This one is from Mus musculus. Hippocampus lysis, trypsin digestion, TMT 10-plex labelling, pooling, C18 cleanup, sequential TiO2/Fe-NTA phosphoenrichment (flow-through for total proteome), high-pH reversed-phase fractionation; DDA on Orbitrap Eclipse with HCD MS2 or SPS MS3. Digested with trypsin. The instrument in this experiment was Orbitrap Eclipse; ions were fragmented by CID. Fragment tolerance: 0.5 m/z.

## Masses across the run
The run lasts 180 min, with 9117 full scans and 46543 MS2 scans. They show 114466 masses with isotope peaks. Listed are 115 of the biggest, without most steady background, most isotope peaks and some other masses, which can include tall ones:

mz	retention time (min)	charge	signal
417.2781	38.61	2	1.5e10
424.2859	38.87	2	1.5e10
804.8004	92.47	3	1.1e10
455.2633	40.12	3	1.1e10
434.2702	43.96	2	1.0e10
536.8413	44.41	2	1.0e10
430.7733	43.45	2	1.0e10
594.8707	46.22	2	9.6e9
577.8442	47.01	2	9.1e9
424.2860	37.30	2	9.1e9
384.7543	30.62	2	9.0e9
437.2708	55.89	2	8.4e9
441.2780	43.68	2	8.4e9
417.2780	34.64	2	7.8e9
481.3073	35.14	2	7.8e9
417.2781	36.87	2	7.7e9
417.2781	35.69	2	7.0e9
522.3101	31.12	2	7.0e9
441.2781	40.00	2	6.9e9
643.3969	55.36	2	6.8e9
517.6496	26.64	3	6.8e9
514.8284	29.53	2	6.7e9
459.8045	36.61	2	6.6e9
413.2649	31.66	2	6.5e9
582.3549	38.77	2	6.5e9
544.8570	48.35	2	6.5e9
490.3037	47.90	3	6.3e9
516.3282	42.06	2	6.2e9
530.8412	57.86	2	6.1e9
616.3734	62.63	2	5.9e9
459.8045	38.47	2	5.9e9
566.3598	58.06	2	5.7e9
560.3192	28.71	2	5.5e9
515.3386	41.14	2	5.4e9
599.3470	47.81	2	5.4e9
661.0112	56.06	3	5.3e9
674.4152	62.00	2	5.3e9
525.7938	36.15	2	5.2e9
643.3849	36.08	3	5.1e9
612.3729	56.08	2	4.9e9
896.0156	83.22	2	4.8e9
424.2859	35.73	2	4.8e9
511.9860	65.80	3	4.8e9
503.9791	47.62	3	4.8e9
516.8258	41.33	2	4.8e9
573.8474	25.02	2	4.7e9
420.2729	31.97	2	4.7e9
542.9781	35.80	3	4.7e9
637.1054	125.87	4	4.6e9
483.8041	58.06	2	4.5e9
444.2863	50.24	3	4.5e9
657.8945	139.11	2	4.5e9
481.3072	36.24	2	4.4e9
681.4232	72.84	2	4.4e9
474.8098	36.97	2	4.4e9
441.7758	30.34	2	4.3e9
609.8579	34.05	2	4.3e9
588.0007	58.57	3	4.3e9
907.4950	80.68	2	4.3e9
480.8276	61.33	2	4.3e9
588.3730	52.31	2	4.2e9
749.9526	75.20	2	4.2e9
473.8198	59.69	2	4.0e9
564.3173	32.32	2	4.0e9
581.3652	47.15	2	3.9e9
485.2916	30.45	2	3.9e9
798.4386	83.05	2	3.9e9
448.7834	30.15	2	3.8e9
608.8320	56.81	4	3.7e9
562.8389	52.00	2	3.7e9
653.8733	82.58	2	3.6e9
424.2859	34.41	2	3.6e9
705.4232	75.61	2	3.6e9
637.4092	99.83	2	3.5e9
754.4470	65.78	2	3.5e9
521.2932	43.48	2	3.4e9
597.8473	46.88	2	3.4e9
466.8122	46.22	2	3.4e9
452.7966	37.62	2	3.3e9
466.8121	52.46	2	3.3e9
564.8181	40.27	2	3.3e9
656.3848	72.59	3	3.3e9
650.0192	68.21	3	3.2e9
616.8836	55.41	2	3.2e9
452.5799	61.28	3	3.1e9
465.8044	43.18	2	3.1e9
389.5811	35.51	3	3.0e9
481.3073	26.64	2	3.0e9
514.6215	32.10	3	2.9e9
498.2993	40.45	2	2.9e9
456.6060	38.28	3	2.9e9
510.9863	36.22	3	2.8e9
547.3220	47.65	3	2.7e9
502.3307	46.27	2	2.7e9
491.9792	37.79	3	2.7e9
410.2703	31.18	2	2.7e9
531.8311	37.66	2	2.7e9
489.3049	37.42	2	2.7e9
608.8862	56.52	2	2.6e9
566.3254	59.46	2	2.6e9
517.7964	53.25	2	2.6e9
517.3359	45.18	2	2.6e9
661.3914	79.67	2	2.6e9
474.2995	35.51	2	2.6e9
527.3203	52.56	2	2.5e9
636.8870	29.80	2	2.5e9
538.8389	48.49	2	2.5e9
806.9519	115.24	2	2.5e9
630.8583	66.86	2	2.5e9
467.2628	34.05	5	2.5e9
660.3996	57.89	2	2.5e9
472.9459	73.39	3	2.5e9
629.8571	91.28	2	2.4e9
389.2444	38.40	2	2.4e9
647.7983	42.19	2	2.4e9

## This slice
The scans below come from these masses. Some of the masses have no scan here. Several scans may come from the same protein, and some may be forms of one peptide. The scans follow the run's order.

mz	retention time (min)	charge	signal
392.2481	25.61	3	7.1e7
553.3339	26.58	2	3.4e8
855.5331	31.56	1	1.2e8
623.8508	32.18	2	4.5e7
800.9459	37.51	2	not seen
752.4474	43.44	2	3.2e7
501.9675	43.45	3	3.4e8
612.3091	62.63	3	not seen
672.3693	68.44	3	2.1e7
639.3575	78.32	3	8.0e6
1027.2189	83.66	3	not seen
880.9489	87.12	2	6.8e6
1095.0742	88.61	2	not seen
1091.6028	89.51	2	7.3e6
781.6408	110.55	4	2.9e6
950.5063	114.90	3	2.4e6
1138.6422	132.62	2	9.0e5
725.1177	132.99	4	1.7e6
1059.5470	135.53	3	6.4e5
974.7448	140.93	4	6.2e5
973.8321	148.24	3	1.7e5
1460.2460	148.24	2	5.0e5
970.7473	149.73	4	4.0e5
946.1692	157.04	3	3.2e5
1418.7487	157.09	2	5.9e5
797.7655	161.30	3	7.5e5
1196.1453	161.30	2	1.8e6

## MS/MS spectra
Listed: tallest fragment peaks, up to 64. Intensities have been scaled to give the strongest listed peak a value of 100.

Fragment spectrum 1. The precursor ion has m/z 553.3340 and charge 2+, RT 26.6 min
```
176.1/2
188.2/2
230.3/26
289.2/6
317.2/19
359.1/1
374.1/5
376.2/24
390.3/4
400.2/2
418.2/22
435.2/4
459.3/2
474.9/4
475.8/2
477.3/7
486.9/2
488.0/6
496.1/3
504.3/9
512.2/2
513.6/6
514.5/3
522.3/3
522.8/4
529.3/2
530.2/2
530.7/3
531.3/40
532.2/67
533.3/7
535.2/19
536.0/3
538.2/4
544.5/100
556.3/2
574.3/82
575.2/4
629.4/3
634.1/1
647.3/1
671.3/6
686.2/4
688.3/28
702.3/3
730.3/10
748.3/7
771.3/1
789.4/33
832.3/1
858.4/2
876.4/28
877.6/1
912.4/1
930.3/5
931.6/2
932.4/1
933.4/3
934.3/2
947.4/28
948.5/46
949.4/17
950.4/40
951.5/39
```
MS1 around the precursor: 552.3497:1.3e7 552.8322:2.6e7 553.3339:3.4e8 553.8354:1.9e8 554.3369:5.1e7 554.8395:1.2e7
Top candidate: unknown

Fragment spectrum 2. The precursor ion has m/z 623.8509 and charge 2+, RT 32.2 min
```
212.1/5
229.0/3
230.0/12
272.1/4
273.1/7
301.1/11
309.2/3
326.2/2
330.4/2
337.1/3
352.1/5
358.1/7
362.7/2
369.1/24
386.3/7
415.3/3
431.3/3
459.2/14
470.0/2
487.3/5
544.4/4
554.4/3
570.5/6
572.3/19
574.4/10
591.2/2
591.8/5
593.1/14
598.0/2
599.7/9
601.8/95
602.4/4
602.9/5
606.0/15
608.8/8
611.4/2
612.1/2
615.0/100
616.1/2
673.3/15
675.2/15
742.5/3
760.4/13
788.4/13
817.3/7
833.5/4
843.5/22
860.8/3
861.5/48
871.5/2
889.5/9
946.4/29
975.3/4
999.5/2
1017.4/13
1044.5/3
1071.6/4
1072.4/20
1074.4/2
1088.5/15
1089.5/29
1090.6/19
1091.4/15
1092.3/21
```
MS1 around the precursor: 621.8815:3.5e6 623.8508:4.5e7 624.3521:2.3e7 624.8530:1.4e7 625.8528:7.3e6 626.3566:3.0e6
Top candidate: [TMT6plex]-AGTITSTPNR 99%
Labelled peaks:
y_4 487.3
y_5 574.4
y_6 675.2
y_7 788.4
y_8 889.5
y_9 946.4
b_1 301.1
b_2 358.1
b_3 459.2
b_4 572.3
b_5 673.3
b_6 760.4
b_7 861.5
b_9 1072.4
y_2-NH3 272.1
y_3-NH3 369.1
y_8-H2O 871.5
b_4-H2O 554.4
b_7-H2O 843.5
a_1 273.1
a_3 431.3
a_4 544.4
a_7 833.5
parent-H2O^2+ 615.0

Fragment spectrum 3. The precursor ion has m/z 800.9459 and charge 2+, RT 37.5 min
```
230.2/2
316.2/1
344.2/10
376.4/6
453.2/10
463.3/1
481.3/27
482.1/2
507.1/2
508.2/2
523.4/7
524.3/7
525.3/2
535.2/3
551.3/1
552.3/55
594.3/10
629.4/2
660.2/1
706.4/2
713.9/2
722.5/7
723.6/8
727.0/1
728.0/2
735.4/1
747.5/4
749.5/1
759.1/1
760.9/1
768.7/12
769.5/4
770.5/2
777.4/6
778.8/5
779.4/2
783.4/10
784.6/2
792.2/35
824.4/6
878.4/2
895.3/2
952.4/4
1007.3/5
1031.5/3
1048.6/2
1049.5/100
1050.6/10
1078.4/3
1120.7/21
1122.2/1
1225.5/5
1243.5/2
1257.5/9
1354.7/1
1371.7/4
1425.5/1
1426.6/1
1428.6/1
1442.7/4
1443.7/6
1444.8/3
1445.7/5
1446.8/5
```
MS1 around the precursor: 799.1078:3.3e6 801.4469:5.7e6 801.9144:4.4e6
Top candidate: [TMT6plex]-NHAPGATEAFK[TMT6plex] 99%
Labelled peaks:
y_1 376.4
y_2 523.4
y_3 594.3
y_4 723.6
y_5 824.4
y_6 895.3
y_7 952.4
y_8 1049.5
y_9 1120.7
y_10 1257.5
y_10^2+ 629.4
b_1 344.2
b_2 481.3
b_3 552.3
b_6 777.4
b_8 1007.3
b_9 1078.4
b_10 1225.5
y_8-H2O 1031.5
b_3-NH3 535.2
a_2 453.2
a_3 524.3
parent-H2O^2+ 792.2
b_2 isotope 482.1
y_8 isotope 1050.6

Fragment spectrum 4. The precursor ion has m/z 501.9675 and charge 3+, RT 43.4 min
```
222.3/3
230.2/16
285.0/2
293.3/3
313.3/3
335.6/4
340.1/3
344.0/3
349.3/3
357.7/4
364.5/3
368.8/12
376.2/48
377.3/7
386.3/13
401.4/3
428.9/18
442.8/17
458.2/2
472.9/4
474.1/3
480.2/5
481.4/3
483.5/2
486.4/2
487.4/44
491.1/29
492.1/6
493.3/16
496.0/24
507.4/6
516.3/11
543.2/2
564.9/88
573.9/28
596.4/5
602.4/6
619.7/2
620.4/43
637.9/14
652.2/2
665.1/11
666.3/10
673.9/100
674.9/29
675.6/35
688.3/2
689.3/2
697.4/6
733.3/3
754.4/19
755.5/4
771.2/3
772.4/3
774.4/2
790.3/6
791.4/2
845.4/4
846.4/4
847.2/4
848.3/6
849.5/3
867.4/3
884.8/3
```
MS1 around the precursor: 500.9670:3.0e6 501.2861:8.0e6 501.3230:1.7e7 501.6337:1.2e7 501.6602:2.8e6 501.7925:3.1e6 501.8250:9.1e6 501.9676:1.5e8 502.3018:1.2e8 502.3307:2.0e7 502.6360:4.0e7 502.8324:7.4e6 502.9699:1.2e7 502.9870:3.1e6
Top candidate: [TMT6plex]-GRGITGIEDK[TMT6plex] 99%
Labelled peaks:
y_1 376.2
y_2 491.1
y_3 620.4
y_4 733.3
y_5 790.3
b_5^2+ 357.7
b_6 771.2
b_6^2+ 386.3
b_7^2+ 442.8
b_8^2+ 507.4
b_9^2+ 564.9
b_6-NH3 754.4
parent-H2O^3+ 496.0
y_1 isotope 377.3
y_2 isotope 492.1
b_6-NH3 isotope 755.5
y_5 isotope 791.4

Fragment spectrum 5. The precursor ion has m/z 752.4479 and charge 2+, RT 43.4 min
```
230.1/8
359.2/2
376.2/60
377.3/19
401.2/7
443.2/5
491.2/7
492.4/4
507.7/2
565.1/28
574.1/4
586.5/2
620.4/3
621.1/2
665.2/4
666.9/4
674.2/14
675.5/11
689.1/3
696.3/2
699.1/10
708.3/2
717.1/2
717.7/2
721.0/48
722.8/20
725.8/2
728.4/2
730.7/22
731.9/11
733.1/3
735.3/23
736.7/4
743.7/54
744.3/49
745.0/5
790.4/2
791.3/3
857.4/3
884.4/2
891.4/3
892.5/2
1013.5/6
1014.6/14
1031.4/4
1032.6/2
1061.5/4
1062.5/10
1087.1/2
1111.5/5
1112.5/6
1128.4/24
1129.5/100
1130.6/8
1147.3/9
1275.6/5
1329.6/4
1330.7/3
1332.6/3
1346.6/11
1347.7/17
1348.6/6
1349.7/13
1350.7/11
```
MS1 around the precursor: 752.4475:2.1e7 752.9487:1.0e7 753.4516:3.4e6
Same neutral mass as scan 4, at another charge and at about the same time. The peaks in common include scan 4's b_9^2+, y_1, y_2, y_3 and y_5.
Top candidate: [TMT6plex]-GRGITGIEDK[TMT6plex] 99%
Labelled peaks:
y_1 376.2
y_2 491.2
y_3 620.4
y_5 790.4
y_6 891.4
y_8 1061.5
b_2 443.2
b_7 884.4
b_8 1013.5
b_9 1128.4
b_9^2+ 565.1
b_5-H2O 696.3
b_9-NH3 1111.5
parent-H2O^2+ 743.7
parent-NH3^2+ 744.3
y_1 isotope 377.3

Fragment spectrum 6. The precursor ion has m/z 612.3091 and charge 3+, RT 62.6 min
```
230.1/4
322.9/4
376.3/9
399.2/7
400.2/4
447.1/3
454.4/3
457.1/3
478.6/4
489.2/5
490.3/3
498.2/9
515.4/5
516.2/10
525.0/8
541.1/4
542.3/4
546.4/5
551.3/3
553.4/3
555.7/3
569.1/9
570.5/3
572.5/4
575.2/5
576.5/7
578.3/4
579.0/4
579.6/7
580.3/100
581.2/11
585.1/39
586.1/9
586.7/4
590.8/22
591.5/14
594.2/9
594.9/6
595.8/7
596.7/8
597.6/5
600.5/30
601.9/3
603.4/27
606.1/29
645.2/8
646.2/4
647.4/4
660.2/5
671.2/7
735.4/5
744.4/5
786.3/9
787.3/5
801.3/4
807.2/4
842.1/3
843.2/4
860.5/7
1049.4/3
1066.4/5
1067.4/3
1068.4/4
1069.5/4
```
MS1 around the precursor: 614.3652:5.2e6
Top candidate: no peptide assigned

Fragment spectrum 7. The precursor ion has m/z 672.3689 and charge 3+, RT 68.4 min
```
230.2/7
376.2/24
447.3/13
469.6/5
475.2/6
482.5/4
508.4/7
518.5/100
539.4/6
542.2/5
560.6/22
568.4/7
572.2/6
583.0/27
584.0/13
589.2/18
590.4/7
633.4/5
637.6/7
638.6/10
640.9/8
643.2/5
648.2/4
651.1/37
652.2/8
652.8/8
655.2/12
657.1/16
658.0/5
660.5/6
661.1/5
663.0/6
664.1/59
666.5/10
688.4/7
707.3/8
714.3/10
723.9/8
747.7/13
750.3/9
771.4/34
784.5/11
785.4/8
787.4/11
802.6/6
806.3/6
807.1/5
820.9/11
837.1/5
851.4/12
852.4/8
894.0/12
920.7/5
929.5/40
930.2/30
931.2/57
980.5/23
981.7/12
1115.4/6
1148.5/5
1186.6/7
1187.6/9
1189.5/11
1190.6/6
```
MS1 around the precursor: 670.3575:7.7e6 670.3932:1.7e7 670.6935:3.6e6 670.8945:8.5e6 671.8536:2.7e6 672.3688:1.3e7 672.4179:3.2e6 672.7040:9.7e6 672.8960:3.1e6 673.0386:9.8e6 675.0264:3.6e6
Top candidate: [TMT6plex]-NVASRYDEYVNVK[TMT6plex] 99%
Labelled peaks:
y_1 376.2
y_2 475.2
y_3 589.2
y_4 688.4
y_5 851.4
y_6 980.5
b_7^2+ 518.5
b_8^2+ 583.0
b_9^2+ 664.1
b_10^2+ 714.3
b_12^2+ 820.9
y_3-NH3 572.2
b_9-H2O^2+ 655.2
parent-H2O^3+ 666.5
y_5 isotope 852.4
y_6 isotope 981.7

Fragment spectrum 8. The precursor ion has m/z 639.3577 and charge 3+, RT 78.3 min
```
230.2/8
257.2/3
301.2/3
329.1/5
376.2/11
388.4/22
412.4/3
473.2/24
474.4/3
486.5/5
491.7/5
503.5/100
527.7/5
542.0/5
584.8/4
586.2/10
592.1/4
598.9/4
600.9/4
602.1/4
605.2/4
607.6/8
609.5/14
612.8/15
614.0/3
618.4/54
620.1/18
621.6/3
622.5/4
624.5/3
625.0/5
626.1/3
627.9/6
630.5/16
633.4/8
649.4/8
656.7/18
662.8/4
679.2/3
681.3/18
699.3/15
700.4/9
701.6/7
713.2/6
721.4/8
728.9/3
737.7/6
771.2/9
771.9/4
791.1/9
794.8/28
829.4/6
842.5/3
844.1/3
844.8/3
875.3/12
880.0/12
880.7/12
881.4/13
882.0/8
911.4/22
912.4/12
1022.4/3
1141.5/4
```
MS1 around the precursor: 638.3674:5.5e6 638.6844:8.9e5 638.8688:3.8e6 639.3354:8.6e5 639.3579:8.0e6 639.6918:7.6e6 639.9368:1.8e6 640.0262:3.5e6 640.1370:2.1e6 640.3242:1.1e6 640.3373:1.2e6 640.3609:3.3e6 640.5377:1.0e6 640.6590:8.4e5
Top candidate: [TMT6plex]-VWAIPDTEQRDK[TMT6plex] 98%
Labelled peaks:
y_1 376.2
y_4^2+ 388.4
y_6^2+ 503.5
y_8^2+ 609.5
y_11^2+ 794.8
b_1 329.1
b_3 586.2
b_4 699.3
b_6 911.4
b_8 1141.5
b_10^2+ 713.2
b_11^2+ 771.2
y_2-H2O 473.2
y_9-H2O^2+ 656.7
b_4-H2O 681.3
a_1 301.2
parent-H2O^3+ 633.4
y_2-H2O isotope 474.4
b_6 isotope 912.4

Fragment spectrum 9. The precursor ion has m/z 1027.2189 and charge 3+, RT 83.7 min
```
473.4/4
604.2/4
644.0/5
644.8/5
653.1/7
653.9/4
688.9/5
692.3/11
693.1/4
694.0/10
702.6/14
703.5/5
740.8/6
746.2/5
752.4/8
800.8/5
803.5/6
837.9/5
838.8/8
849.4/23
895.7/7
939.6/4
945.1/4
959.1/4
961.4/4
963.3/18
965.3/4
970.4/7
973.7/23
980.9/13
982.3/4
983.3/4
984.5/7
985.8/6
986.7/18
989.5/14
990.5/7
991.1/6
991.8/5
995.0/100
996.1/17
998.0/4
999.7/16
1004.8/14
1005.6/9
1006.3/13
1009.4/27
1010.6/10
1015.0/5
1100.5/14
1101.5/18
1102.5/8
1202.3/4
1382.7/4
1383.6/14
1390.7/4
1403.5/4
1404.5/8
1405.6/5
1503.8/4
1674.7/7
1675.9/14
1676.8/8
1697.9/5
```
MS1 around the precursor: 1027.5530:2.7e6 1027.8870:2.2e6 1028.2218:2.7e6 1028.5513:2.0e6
Top candidate: [TMT6plex]-AK[TMT6plex]EPDTGPEPPPPLSVYQNGTATVR 90%
Labelled peaks:
y_6 604.2
y_9 1009.4
y_16^2+ 849.4
b_6 1100.5
b_9 1383.6
b_9^2+ 692.3
b_10^2+ 740.8
b_12 1674.7
b_12^2+ 837.9
b_15^2+ 986.7

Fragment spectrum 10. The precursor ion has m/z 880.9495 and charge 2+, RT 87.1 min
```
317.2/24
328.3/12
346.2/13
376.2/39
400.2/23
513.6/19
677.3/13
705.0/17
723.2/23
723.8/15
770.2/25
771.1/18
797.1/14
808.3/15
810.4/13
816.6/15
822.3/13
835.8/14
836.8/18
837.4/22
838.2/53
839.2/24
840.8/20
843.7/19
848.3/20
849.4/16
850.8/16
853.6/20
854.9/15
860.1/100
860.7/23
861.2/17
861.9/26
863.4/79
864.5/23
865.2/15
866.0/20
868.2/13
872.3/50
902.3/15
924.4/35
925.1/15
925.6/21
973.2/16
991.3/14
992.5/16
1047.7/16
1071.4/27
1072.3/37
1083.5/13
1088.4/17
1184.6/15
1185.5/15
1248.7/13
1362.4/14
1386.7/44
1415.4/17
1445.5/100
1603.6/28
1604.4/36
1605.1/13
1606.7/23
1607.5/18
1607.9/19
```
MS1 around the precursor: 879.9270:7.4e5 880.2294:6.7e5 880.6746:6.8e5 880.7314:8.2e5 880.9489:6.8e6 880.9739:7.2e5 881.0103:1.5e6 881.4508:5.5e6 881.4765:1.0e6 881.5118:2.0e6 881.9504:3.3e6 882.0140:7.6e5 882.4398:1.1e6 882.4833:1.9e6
Top candidate: [TMT6plex]-SPYLFSC[Carbamidomethyl]GEDK[TMT6plex] 90%
Labelled peaks:
y_1 376.2
y_4 677.3
y_7 1071.4
y_8 1184.6
b_1 317.2
y_5 or b_5 837.4
y_6 or b_6 924.4
y_8 isotope 1185.5

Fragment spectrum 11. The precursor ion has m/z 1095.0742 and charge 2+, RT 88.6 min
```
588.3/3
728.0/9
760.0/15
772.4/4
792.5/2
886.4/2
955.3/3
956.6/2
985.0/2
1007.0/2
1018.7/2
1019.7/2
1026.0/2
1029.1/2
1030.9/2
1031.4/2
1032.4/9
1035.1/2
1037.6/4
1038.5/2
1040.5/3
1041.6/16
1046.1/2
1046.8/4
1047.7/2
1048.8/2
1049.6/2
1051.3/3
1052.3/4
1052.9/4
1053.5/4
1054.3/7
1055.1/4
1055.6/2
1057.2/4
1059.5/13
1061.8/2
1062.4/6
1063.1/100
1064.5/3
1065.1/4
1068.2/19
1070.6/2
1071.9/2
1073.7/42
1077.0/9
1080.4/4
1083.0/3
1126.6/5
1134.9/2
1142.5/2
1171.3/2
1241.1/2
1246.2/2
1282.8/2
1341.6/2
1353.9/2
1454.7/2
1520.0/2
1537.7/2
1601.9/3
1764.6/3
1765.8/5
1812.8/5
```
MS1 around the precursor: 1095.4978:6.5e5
Top candidate: [TMT6plex]-M[Oxidation]PSESAAQSLAVALPSQTR 90%
Labelled peaks:
y_5 588.3
y_7 772.4
y_18 1812.8
b_14 1601.9
y_10-H2O 1037.6
y_10-H2O isotope 1038.5

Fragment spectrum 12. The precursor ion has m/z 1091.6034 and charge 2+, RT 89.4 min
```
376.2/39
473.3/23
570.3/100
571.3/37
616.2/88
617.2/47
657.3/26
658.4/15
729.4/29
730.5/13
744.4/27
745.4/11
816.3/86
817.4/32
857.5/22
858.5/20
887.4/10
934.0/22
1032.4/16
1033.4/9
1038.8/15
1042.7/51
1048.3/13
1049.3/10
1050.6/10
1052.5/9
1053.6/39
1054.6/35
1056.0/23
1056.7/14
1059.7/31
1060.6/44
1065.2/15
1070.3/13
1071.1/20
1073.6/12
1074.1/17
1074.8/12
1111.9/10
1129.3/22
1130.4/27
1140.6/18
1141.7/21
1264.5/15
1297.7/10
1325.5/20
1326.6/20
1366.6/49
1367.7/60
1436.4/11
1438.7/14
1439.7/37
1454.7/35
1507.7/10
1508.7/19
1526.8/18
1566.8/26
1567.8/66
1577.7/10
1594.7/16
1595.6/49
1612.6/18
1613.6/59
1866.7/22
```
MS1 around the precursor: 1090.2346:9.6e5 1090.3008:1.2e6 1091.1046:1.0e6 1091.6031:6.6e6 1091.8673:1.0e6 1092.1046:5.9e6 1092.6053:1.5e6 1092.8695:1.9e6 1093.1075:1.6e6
Top candidate: [TMT6plex]-SPSDLSPESPVLSSPPK[TMT6plex] 99%
Labelled peaks:
y_1 376.2
y_3 570.3
y_4 657.3
y_5 744.4
y_6 857.5
y_8 1053.6
y_9 1140.6
y_11 1366.6
y_13 1566.8
b_4 616.2
b_5 729.4
b_6 816.3
b_9 1129.3
b_11 1325.5
b_12 1438.7
b_14 1612.6
b_13-H2O 1507.7
b_14-H2O 1594.7
y_2 or a_3 473.3
y_3 isotope 571.3
b_4 isotope 617.2
b_5 isotope 730.5
y_5 isotope 745.4
b_6 isotope 817.4
b_11 isotope 1326.6

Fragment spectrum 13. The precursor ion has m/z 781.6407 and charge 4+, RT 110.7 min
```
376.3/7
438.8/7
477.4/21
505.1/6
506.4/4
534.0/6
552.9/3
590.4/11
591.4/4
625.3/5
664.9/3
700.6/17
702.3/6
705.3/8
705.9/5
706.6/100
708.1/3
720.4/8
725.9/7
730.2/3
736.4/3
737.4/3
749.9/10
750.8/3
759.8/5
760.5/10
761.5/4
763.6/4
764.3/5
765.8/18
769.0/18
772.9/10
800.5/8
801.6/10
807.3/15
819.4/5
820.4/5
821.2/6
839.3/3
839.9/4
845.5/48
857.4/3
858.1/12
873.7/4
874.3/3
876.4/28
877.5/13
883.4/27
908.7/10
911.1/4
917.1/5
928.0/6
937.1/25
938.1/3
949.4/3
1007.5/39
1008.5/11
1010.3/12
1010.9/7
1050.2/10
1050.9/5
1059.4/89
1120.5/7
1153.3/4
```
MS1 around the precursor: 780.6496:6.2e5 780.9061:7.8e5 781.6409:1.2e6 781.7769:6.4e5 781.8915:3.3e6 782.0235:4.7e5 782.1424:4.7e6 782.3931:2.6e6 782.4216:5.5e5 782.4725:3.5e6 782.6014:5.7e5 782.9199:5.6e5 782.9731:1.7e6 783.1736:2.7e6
Top candidate: [TMT6plex]-FEITVGMPFGTN[Deamidated]GNRGHEEDDITK[TMT6plex] 80%
Labelled peaks:
y_1 376.3
y_2 477.4
y_3 590.4
y_5 820.4
y_12^2+ 800.5
y_13^2+ 858.1
y_14^2+ 908.7
y_15^2+ 937.1
y_16^2+ 1010.3
y_17^2+ 1059.4
y_17^3+ 706.6
b_4 720.4
b_6 876.4
b_7 1007.5
b_20^3+ 807.3
b_21^3+ 845.5
b_22^3+ 883.4
y_17-H2O^2+ 1050.2
b_4-H2O 702.3
y_19^3+ or b_19^3+ 769.0
b_6 isotope 877.5
b_7 isotope 1008.5

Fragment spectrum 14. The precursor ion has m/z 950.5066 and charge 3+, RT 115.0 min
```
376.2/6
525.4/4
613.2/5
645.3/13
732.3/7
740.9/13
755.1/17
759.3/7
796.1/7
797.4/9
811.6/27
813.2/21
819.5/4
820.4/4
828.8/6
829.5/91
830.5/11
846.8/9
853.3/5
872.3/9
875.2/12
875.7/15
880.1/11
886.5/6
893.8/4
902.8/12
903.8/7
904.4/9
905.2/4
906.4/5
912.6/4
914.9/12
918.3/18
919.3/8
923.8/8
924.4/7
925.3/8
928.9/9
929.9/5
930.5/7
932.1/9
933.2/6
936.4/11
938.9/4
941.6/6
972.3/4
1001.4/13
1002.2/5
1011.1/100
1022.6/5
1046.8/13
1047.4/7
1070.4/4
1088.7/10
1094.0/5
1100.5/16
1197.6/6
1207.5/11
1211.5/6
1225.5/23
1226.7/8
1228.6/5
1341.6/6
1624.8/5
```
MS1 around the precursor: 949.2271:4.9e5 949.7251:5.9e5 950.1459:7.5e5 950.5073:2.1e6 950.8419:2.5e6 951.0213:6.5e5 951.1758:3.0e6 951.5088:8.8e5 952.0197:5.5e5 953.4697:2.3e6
Top candidate: [TMT6plex]-ASLEEIESHPWLQGVDPSPATK[TMT6plex] 99%
Labelled peaks:
y_1 376.2
y_4 645.3
y_5 732.3
y_6 829.5
y_9 1100.5
y_10 1228.6
y_11 1341.6
y_13 1624.8
y_13^2+ 813.2
y_15^2+ 925.3
y_18^3+ 740.9
b_5 759.3
b_6 872.3
b_7 1001.4
b_9 1225.5
b_11^2+ 755.1
b_12^2+ 811.6
b_13^2+ 875.7
b_14^2+ 904.4
b_16^2+ 1011.1
y_10-NH3 1211.5
b_8-H2O 1070.4
b_9-H2O 1207.5
b_18-H2O^2+ 1094.0
a_9 1197.6
y_6 isotope 830.5
b_7 isotope 1002.2

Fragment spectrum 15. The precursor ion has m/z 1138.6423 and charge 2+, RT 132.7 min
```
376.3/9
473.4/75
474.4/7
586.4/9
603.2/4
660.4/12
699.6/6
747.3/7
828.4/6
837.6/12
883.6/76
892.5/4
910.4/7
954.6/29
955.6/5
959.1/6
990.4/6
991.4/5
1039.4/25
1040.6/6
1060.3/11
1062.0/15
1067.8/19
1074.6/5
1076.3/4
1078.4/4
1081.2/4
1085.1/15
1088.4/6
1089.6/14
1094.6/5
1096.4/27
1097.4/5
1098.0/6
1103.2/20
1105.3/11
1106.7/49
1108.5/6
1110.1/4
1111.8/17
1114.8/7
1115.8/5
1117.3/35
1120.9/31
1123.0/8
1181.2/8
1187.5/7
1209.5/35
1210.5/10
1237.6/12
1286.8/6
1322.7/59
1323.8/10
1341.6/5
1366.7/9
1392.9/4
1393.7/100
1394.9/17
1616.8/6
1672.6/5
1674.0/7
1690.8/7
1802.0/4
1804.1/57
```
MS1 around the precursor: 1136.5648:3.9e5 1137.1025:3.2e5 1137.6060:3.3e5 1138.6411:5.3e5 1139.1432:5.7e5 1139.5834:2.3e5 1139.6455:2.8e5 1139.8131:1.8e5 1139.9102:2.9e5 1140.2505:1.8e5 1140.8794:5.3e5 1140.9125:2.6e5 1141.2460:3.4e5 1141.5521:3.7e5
Top candidate: [TMT6plex]-TEAESYEGLLAPSLIPK[TMT6plex] 99%
Labelled peaks:
y_1 376.3
y_2 473.4
y_3 586.4
y_4 699.6
y_6 883.6
y_7 954.6
y_8 1067.8
y_10 1237.6
y_11 1366.7
y_13 1616.8
b_4 660.4
b_5 747.3
b_6 910.4
b_7 1039.4
b_8 1096.4
b_9 1209.5
b_10 1322.7
b_11 1393.7
b_14 1690.8
b_15 1804.1
b_6-H2O 892.5
b_8-H2O 1078.4
y_2 isotope 474.4
y_7 isotope 955.6
b_8 isotope 1097.4
b_9 isotope 1210.5
b_10 isotope 1323.8

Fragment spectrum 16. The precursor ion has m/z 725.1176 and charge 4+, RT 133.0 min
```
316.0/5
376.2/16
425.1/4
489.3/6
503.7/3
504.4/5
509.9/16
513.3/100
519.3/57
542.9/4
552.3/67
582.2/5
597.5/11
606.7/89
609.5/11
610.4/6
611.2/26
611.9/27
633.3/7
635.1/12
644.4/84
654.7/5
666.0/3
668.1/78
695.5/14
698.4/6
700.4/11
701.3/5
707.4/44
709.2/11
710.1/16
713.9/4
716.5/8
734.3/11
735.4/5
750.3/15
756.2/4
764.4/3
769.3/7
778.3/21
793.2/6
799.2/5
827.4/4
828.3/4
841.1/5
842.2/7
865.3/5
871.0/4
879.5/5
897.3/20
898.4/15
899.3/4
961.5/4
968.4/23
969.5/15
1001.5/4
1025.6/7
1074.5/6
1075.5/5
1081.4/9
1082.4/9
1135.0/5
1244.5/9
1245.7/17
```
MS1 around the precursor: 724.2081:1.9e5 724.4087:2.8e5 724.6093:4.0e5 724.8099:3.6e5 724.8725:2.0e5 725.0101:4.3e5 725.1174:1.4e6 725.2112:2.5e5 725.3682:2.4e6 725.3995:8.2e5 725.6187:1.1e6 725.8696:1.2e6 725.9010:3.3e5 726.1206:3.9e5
Top candidate: [TMT6plex]-ERDPFEVDLSHVYLAYTEESLR 99%
Labelled peaks:
y_4 504.4
y_5 633.3
y_6 734.3
y_7 897.3
y_8 968.4
y_9 1081.4
y_10 1244.5
b_8^2+ 609.5
b_9^2+ 666.0
b_11^2+ 778.3
b_11^3+ 519.3
b_12^2+ 827.4
b_13^3+ 606.7
b_14^3+ 644.4
b_15^3+ 668.1
b_16^2+ 1082.4
y_6 isotope 735.4
y_8 isotope 969.5

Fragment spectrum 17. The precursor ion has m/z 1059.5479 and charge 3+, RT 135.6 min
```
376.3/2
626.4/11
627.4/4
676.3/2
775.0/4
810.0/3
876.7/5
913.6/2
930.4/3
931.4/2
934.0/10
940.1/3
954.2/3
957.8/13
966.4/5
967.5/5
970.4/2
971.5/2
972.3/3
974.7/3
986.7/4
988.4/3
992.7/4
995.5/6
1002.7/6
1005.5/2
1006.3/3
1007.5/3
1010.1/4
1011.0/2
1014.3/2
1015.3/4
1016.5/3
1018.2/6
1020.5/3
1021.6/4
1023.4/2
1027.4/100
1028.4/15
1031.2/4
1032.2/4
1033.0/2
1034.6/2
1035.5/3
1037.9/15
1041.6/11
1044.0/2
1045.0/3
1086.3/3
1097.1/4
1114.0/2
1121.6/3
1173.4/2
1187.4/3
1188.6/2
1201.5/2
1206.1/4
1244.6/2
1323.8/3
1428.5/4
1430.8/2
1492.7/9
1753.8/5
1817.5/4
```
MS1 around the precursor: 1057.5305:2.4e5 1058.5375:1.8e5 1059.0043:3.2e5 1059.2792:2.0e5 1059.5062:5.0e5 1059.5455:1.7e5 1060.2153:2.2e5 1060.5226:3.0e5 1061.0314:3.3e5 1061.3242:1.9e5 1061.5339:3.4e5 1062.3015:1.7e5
Top candidate: not identified

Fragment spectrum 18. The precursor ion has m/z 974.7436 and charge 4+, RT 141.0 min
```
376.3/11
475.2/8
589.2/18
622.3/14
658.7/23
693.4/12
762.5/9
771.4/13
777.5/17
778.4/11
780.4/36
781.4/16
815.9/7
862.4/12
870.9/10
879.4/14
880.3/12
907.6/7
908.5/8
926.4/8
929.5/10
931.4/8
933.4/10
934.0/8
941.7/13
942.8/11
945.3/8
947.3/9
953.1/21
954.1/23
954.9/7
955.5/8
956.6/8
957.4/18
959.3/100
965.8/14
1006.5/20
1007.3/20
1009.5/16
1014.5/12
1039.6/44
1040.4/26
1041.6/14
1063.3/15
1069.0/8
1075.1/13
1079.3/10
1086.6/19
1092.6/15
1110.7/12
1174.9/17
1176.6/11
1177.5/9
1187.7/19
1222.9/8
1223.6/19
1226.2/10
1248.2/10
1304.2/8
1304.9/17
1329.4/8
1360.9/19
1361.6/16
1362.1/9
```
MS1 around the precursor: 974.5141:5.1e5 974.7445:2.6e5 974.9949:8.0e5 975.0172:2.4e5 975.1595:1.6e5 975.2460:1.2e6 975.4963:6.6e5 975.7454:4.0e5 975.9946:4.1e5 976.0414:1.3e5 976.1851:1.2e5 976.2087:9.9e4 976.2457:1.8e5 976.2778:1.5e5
Top candidate: [TMT6plex]-GGSNLIPLEGRDDM[Oxidation]LDVETDAYIHC[Carbamidomethyl]VSAFVK[TMT6plex] 99%
Labelled peaks:
y_1 376.3
y_2 475.2
y_3 622.3
y_4 693.4
y_5 780.4
y_6 879.4
y_7 1039.6
y_8 1176.6
b_6 771.4
b_9 1110.7
b_13^2+ 777.5
b_15^2+ 907.6
b_17^2+ 1014.5
b_18^2+ 1079.3
b_21^2+ 1222.9
b_22^2+ 1304.2
b_23^2+ 1360.9
b_9-H2O 1092.6
y_11^2+ or y_5-H2O 762.5
y_5 isotope 781.4
y_7 isotope 1040.4
y_8 isotope 1177.5

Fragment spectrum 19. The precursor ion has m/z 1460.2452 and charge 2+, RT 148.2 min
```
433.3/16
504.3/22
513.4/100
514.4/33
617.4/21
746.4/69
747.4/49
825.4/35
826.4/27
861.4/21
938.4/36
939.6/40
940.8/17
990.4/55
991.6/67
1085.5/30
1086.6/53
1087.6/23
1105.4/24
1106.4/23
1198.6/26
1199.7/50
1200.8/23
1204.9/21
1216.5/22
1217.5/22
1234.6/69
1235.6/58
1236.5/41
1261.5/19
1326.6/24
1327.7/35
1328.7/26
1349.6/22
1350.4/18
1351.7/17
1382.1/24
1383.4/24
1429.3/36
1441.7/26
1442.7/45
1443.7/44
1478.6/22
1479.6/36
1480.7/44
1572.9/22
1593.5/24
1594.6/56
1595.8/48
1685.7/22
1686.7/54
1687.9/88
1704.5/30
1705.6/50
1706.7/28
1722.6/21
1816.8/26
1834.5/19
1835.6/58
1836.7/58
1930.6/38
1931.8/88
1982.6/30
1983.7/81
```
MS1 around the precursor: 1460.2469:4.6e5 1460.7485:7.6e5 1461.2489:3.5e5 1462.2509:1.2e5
Top candidate: [TMT6plex]-GIIPTNLFLQDEDEDEDELAGK[TMT6plex] 99%
Labelled peaks:
y_2 433.3
y_3 504.3
y_4 617.4
y_5 746.4
y_6 861.4
y_7 990.4
y_8 1105.4
y_9 1234.6
y_10 1349.6
y_11 1478.6
y_12 1593.5
y_14 1834.5
y_15^2+ 991.6
b_3 513.4
b_6 825.4
b_7 938.4
b_8 1085.5
b_9 1198.6
b_10 1326.6
b_11 1441.7
b_13 1685.7
y_9-H2O 1216.5
y_14-H2O 1816.8
b_3 isotope 514.4
y_9 isotope 1235.6
y_10 isotope 1350.4

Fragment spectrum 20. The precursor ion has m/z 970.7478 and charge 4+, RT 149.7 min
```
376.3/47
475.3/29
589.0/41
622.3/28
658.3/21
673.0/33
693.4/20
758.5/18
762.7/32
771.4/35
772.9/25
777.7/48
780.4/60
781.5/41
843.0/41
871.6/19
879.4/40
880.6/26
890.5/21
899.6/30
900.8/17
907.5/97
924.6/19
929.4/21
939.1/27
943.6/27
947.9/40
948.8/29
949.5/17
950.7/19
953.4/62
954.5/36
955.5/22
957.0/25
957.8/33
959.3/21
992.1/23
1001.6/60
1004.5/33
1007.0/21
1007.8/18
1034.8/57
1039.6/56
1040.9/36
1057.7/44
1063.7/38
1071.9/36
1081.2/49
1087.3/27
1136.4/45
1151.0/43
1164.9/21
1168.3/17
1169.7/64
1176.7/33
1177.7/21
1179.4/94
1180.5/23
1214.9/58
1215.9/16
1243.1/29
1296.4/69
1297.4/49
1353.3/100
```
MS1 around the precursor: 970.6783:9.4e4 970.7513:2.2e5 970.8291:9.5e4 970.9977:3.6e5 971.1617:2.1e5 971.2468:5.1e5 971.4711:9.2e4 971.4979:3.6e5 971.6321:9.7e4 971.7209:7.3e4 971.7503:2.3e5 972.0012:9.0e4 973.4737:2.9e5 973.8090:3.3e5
Compared with scan 18, the neutral mass is about 15.98 Da lighter. Recurring here: scan 18's y_1, y_2, y_3, y_4, y_5, y_6, y_7 and y_8. Moved by the same mass, divided by the ion's charge: that scan's b_15^2+ to 899.6, b_17^2+ to 1007.0, b_21^2+ to 1214.9, b_22^2+ to 1296.4.
Top candidate: [TMT6plex]-GGSNLIPLEGRDDMLDVETDAYIHC[Carbamidomethyl]VSAFVK[TMT6plex] 99%
Labelled peaks:
y_1 376.3
y_2 475.3
y_3 622.3
y_4 693.4
y_5 780.4
y_6 879.4
y_7 1039.6
y_8 1176.7
y_8^2+ 589.0
b_5 658.3
b_6 771.4
b_13^2+ 777.7
b_14^2+ 843.0
b_15^2+ 899.6
b_16^2+ 957.0
b_17^2+ 1007.0
b_20^2+ 1179.4
b_21^2+ 1214.9
b_22^2+ 1296.4
b_15-H2O^2+ 890.5
b_24^3+ or b_16-H2O^2+ 947.9
y_6 isotope 880.6
y_8 isotope 1177.7

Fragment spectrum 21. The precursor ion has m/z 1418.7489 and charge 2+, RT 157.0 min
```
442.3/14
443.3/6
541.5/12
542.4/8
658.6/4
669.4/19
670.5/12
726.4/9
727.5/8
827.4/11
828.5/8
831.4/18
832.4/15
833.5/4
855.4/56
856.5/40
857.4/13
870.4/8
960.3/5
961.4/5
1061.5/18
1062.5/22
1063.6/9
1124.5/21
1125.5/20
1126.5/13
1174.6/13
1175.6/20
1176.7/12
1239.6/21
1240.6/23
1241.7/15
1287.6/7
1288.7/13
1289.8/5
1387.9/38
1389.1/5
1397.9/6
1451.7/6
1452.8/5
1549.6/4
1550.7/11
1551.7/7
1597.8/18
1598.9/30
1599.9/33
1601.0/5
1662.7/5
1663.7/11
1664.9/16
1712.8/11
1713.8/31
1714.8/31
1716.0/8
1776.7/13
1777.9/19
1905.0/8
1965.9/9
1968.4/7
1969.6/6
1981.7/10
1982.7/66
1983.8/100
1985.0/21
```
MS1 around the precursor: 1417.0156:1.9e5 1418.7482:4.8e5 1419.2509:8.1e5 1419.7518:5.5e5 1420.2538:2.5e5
Top candidate: [TMT6plex]-IVVQGEPGDDFYIITEGTASVLQR 99%
Labelled peaks:
y_8 831.4
y_9 960.3
y_10 1061.5
y_11 1174.6
y_12 1287.6
y_14 1597.8
y_15 1712.8
b_2 442.3
b_3 541.5
b_4 669.4
b_5 726.4
b_6 855.4
b_9 1124.5
b_10 1239.6
b_12 1549.6
b_13 1662.7
a_6 827.4
b_2 isotope 443.3
b_6 isotope 856.5

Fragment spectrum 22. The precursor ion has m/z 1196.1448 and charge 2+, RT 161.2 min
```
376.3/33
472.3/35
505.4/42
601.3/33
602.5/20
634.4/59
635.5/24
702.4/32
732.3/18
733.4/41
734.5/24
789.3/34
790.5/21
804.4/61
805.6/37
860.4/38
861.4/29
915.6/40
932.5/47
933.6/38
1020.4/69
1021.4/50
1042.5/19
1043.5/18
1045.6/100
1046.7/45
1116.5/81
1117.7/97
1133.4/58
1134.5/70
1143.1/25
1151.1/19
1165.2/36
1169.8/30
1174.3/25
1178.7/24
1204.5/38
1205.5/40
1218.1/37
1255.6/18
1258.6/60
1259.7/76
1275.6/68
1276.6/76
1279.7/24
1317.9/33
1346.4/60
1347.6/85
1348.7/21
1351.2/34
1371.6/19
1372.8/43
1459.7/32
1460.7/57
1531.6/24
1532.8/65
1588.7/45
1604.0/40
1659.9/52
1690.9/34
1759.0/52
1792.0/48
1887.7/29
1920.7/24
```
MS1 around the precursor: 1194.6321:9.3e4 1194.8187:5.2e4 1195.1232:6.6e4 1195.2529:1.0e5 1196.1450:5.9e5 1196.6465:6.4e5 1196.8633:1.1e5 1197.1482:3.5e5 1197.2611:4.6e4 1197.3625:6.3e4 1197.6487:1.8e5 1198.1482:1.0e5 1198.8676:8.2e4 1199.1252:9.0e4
Top candidate: [TMT6plex]-LEETSAC[Carbamidomethyl]LAAALQAVEEK[TMT6plex] 99%
Labelled peaks:
y_1 376.3
y_2 505.4
y_3 634.4
y_4 733.4
y_5 804.4
y_6 932.5
y_7 1045.6
y_8 1116.5
y_10 1258.6
y_11 1371.6
y_12 1531.6
b_2 472.3
b_3 601.3
b_4 702.4
b_5 789.3
b_6 860.4
b_7 1020.4
b_8 1133.4
b_9 1204.5
b_10 1275.6
b_12 1459.7
y_3 isotope 635.5
y_4 isotope 734.5
b_5 isotope 790.5
y_5 isotope 805.6
b_7 isotope 1021.4
y_7 isotope 1046.7

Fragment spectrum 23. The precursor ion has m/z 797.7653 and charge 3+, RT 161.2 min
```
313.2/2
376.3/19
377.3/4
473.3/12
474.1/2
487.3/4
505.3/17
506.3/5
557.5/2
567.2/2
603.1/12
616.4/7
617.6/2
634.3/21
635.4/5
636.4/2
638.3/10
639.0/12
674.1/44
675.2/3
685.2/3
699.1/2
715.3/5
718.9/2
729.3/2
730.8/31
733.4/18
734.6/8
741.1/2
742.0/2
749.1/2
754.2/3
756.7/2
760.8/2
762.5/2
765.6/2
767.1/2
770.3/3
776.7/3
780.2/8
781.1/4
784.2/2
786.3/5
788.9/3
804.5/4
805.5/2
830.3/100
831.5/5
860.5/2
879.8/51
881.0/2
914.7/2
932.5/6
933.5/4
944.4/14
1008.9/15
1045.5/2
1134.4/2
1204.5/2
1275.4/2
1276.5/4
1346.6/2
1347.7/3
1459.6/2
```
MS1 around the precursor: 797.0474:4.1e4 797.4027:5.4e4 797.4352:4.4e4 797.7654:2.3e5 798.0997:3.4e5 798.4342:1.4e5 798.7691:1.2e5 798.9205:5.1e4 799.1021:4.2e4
The same neutral mass as scan 22, at another charge and at about the same time. Shared peaks include that scan's b_12, y_1, y_2, y_3, y_4, y_5, y_6 and y_7.
Top candidate: [TMT6plex]-LEETSAC[Carbamidomethyl]LAAALQAVEEK[TMT6plex] 99%
Labelled peaks:
y_1 376.3
y_2 505.3
y_3 634.3
y_4 733.4
y_5 804.5
y_6 932.5
y_7 1045.5
b_9 1204.5
b_9^2+ 603.1
b_10^2+ 638.3
b_11 1346.6
b_11^2+ 674.1
b_12 1459.6
b_12^2+ 730.8
b_14^2+ 830.3
b_15^2+ 879.8
b_16^2+ 944.4
b_17^2+ 1008.9
y_2-H2O 487.3
y_3-H2O 616.4
y_4-H2O 715.3
y_1 isotope 377.3
y_2 isotope 506.3
y_3-H2O isotope 617.6
y_3 isotope 635.4
y_5 isotope 805.5
y_6 isotope 933.5

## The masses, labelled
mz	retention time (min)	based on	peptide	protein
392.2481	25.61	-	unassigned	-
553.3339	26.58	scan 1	unassigned	-
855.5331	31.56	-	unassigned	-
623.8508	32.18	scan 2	[TMT6plex]-AGTITSTPNR	Ppm1h
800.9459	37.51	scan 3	[TMT6plex]-NHAPGATEAFK[TMT6plex]	Dnajb12
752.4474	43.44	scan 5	[TMT6plex]-GRGITGIEDK[TMT6plex]	Tkt
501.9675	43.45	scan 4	[TMT6plex]-GRGITGIEDK[TMT6plex]	Tkt
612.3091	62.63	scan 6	unassigned	-
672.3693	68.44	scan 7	[TMT6plex]-NVASRYDEYVNVK[TMT6plex]	Pdcd6ip
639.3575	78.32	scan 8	[TMT6plex]-VWAIPDTEQRDK[TMT6plex]	Exoc7
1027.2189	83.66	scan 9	[TMT6plex]-AK[TMT6plex]EPDTGPEPPPPLSVYQNGTATVR	Caskin1
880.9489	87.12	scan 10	[TMT6plex]-SPYLFSC[Carbamidomethyl]GEDK[TMT6plex]	Plrg1
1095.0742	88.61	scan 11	[TMT6plex]-M[Oxidation]PSESAAQSLAVALPSQTR	Plrg1
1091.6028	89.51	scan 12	[TMT6plex]-SPSDLSPESPVLSSPPK[TMT6plex]	Stmn3
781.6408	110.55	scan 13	[TMT6plex]-FEITVGMPFGTN[Deamidated]GNRGHEEDDITK[TMT6plex] (uncertain)	Wfs1, if the peptide is right
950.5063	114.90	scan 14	[TMT6plex]-ASLEEIESHPWLQGVDPSPATK[TMT6plex]	Snrk
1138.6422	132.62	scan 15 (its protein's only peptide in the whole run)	[TMT6plex]-TEAESYEGLLAPSLIPK[TMT6plex]	Abcc8 (rests on one peptide)
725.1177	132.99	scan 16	[TMT6plex]-ERDPFEVDLSHVYLAYTEESLR	Kif3a
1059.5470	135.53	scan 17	unassigned	-
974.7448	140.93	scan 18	[TMT6plex]-GGSNLIPLEGRDDM[Oxidation]LDVETDAYIHC[Carbamidomethyl]VSAFVK[TMT6plex]	Exoc7
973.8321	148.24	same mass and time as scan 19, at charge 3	[TMT6plex]-GIIPTNLFLQDEDEDEDELAGK[TMT6plex]	Wfs1
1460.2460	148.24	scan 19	[TMT6plex]-GIIPTNLFLQDEDEDEDELAGK[TMT6plex]	Wfs1
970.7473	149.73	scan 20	[TMT6plex]-GGSNLIPLEGRDDMLDVETDAYIHC[Carbamidomethyl]VSAFVK[TMT6plex]	Exoc7
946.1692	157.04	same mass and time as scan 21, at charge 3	[TMT6plex]-IVVQGEPGDDFYIITEGTASVLQR	Prkar1b
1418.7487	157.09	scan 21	[TMT6plex]-IVVQGEPGDDFYIITEGTASVLQR	Prkar1b
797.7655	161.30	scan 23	[TMT6plex]-LEETSAC[Carbamidomethyl]LAAALQAVEEK[TMT6plex]	Caskin1
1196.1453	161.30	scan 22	[TMT6plex]-LEETSAC[Carbamidomethyl]LAAALQAVEEK[TMT6plex]	Caskin1

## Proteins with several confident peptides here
- Scans 8, 18 and 20: 2 peptides of Exocyst complex component 7 (Exoc7, O35250). These scans cover residues 292-322 and 634-645 of its 697 residues.
- Scans 9, 22 and 23: 2 peptides of Caskin-1 (Caskin1, Q6P9K8). These scans cover residues 1156-1180 and 1372-1389 of its 1431 residues.
- Scans 10 and 11: 2 peptides of Pleiotropic regulator 1 (Plrg1, Q922V4). These scans cover residues 117-135 and 257-267 of its 513 residues.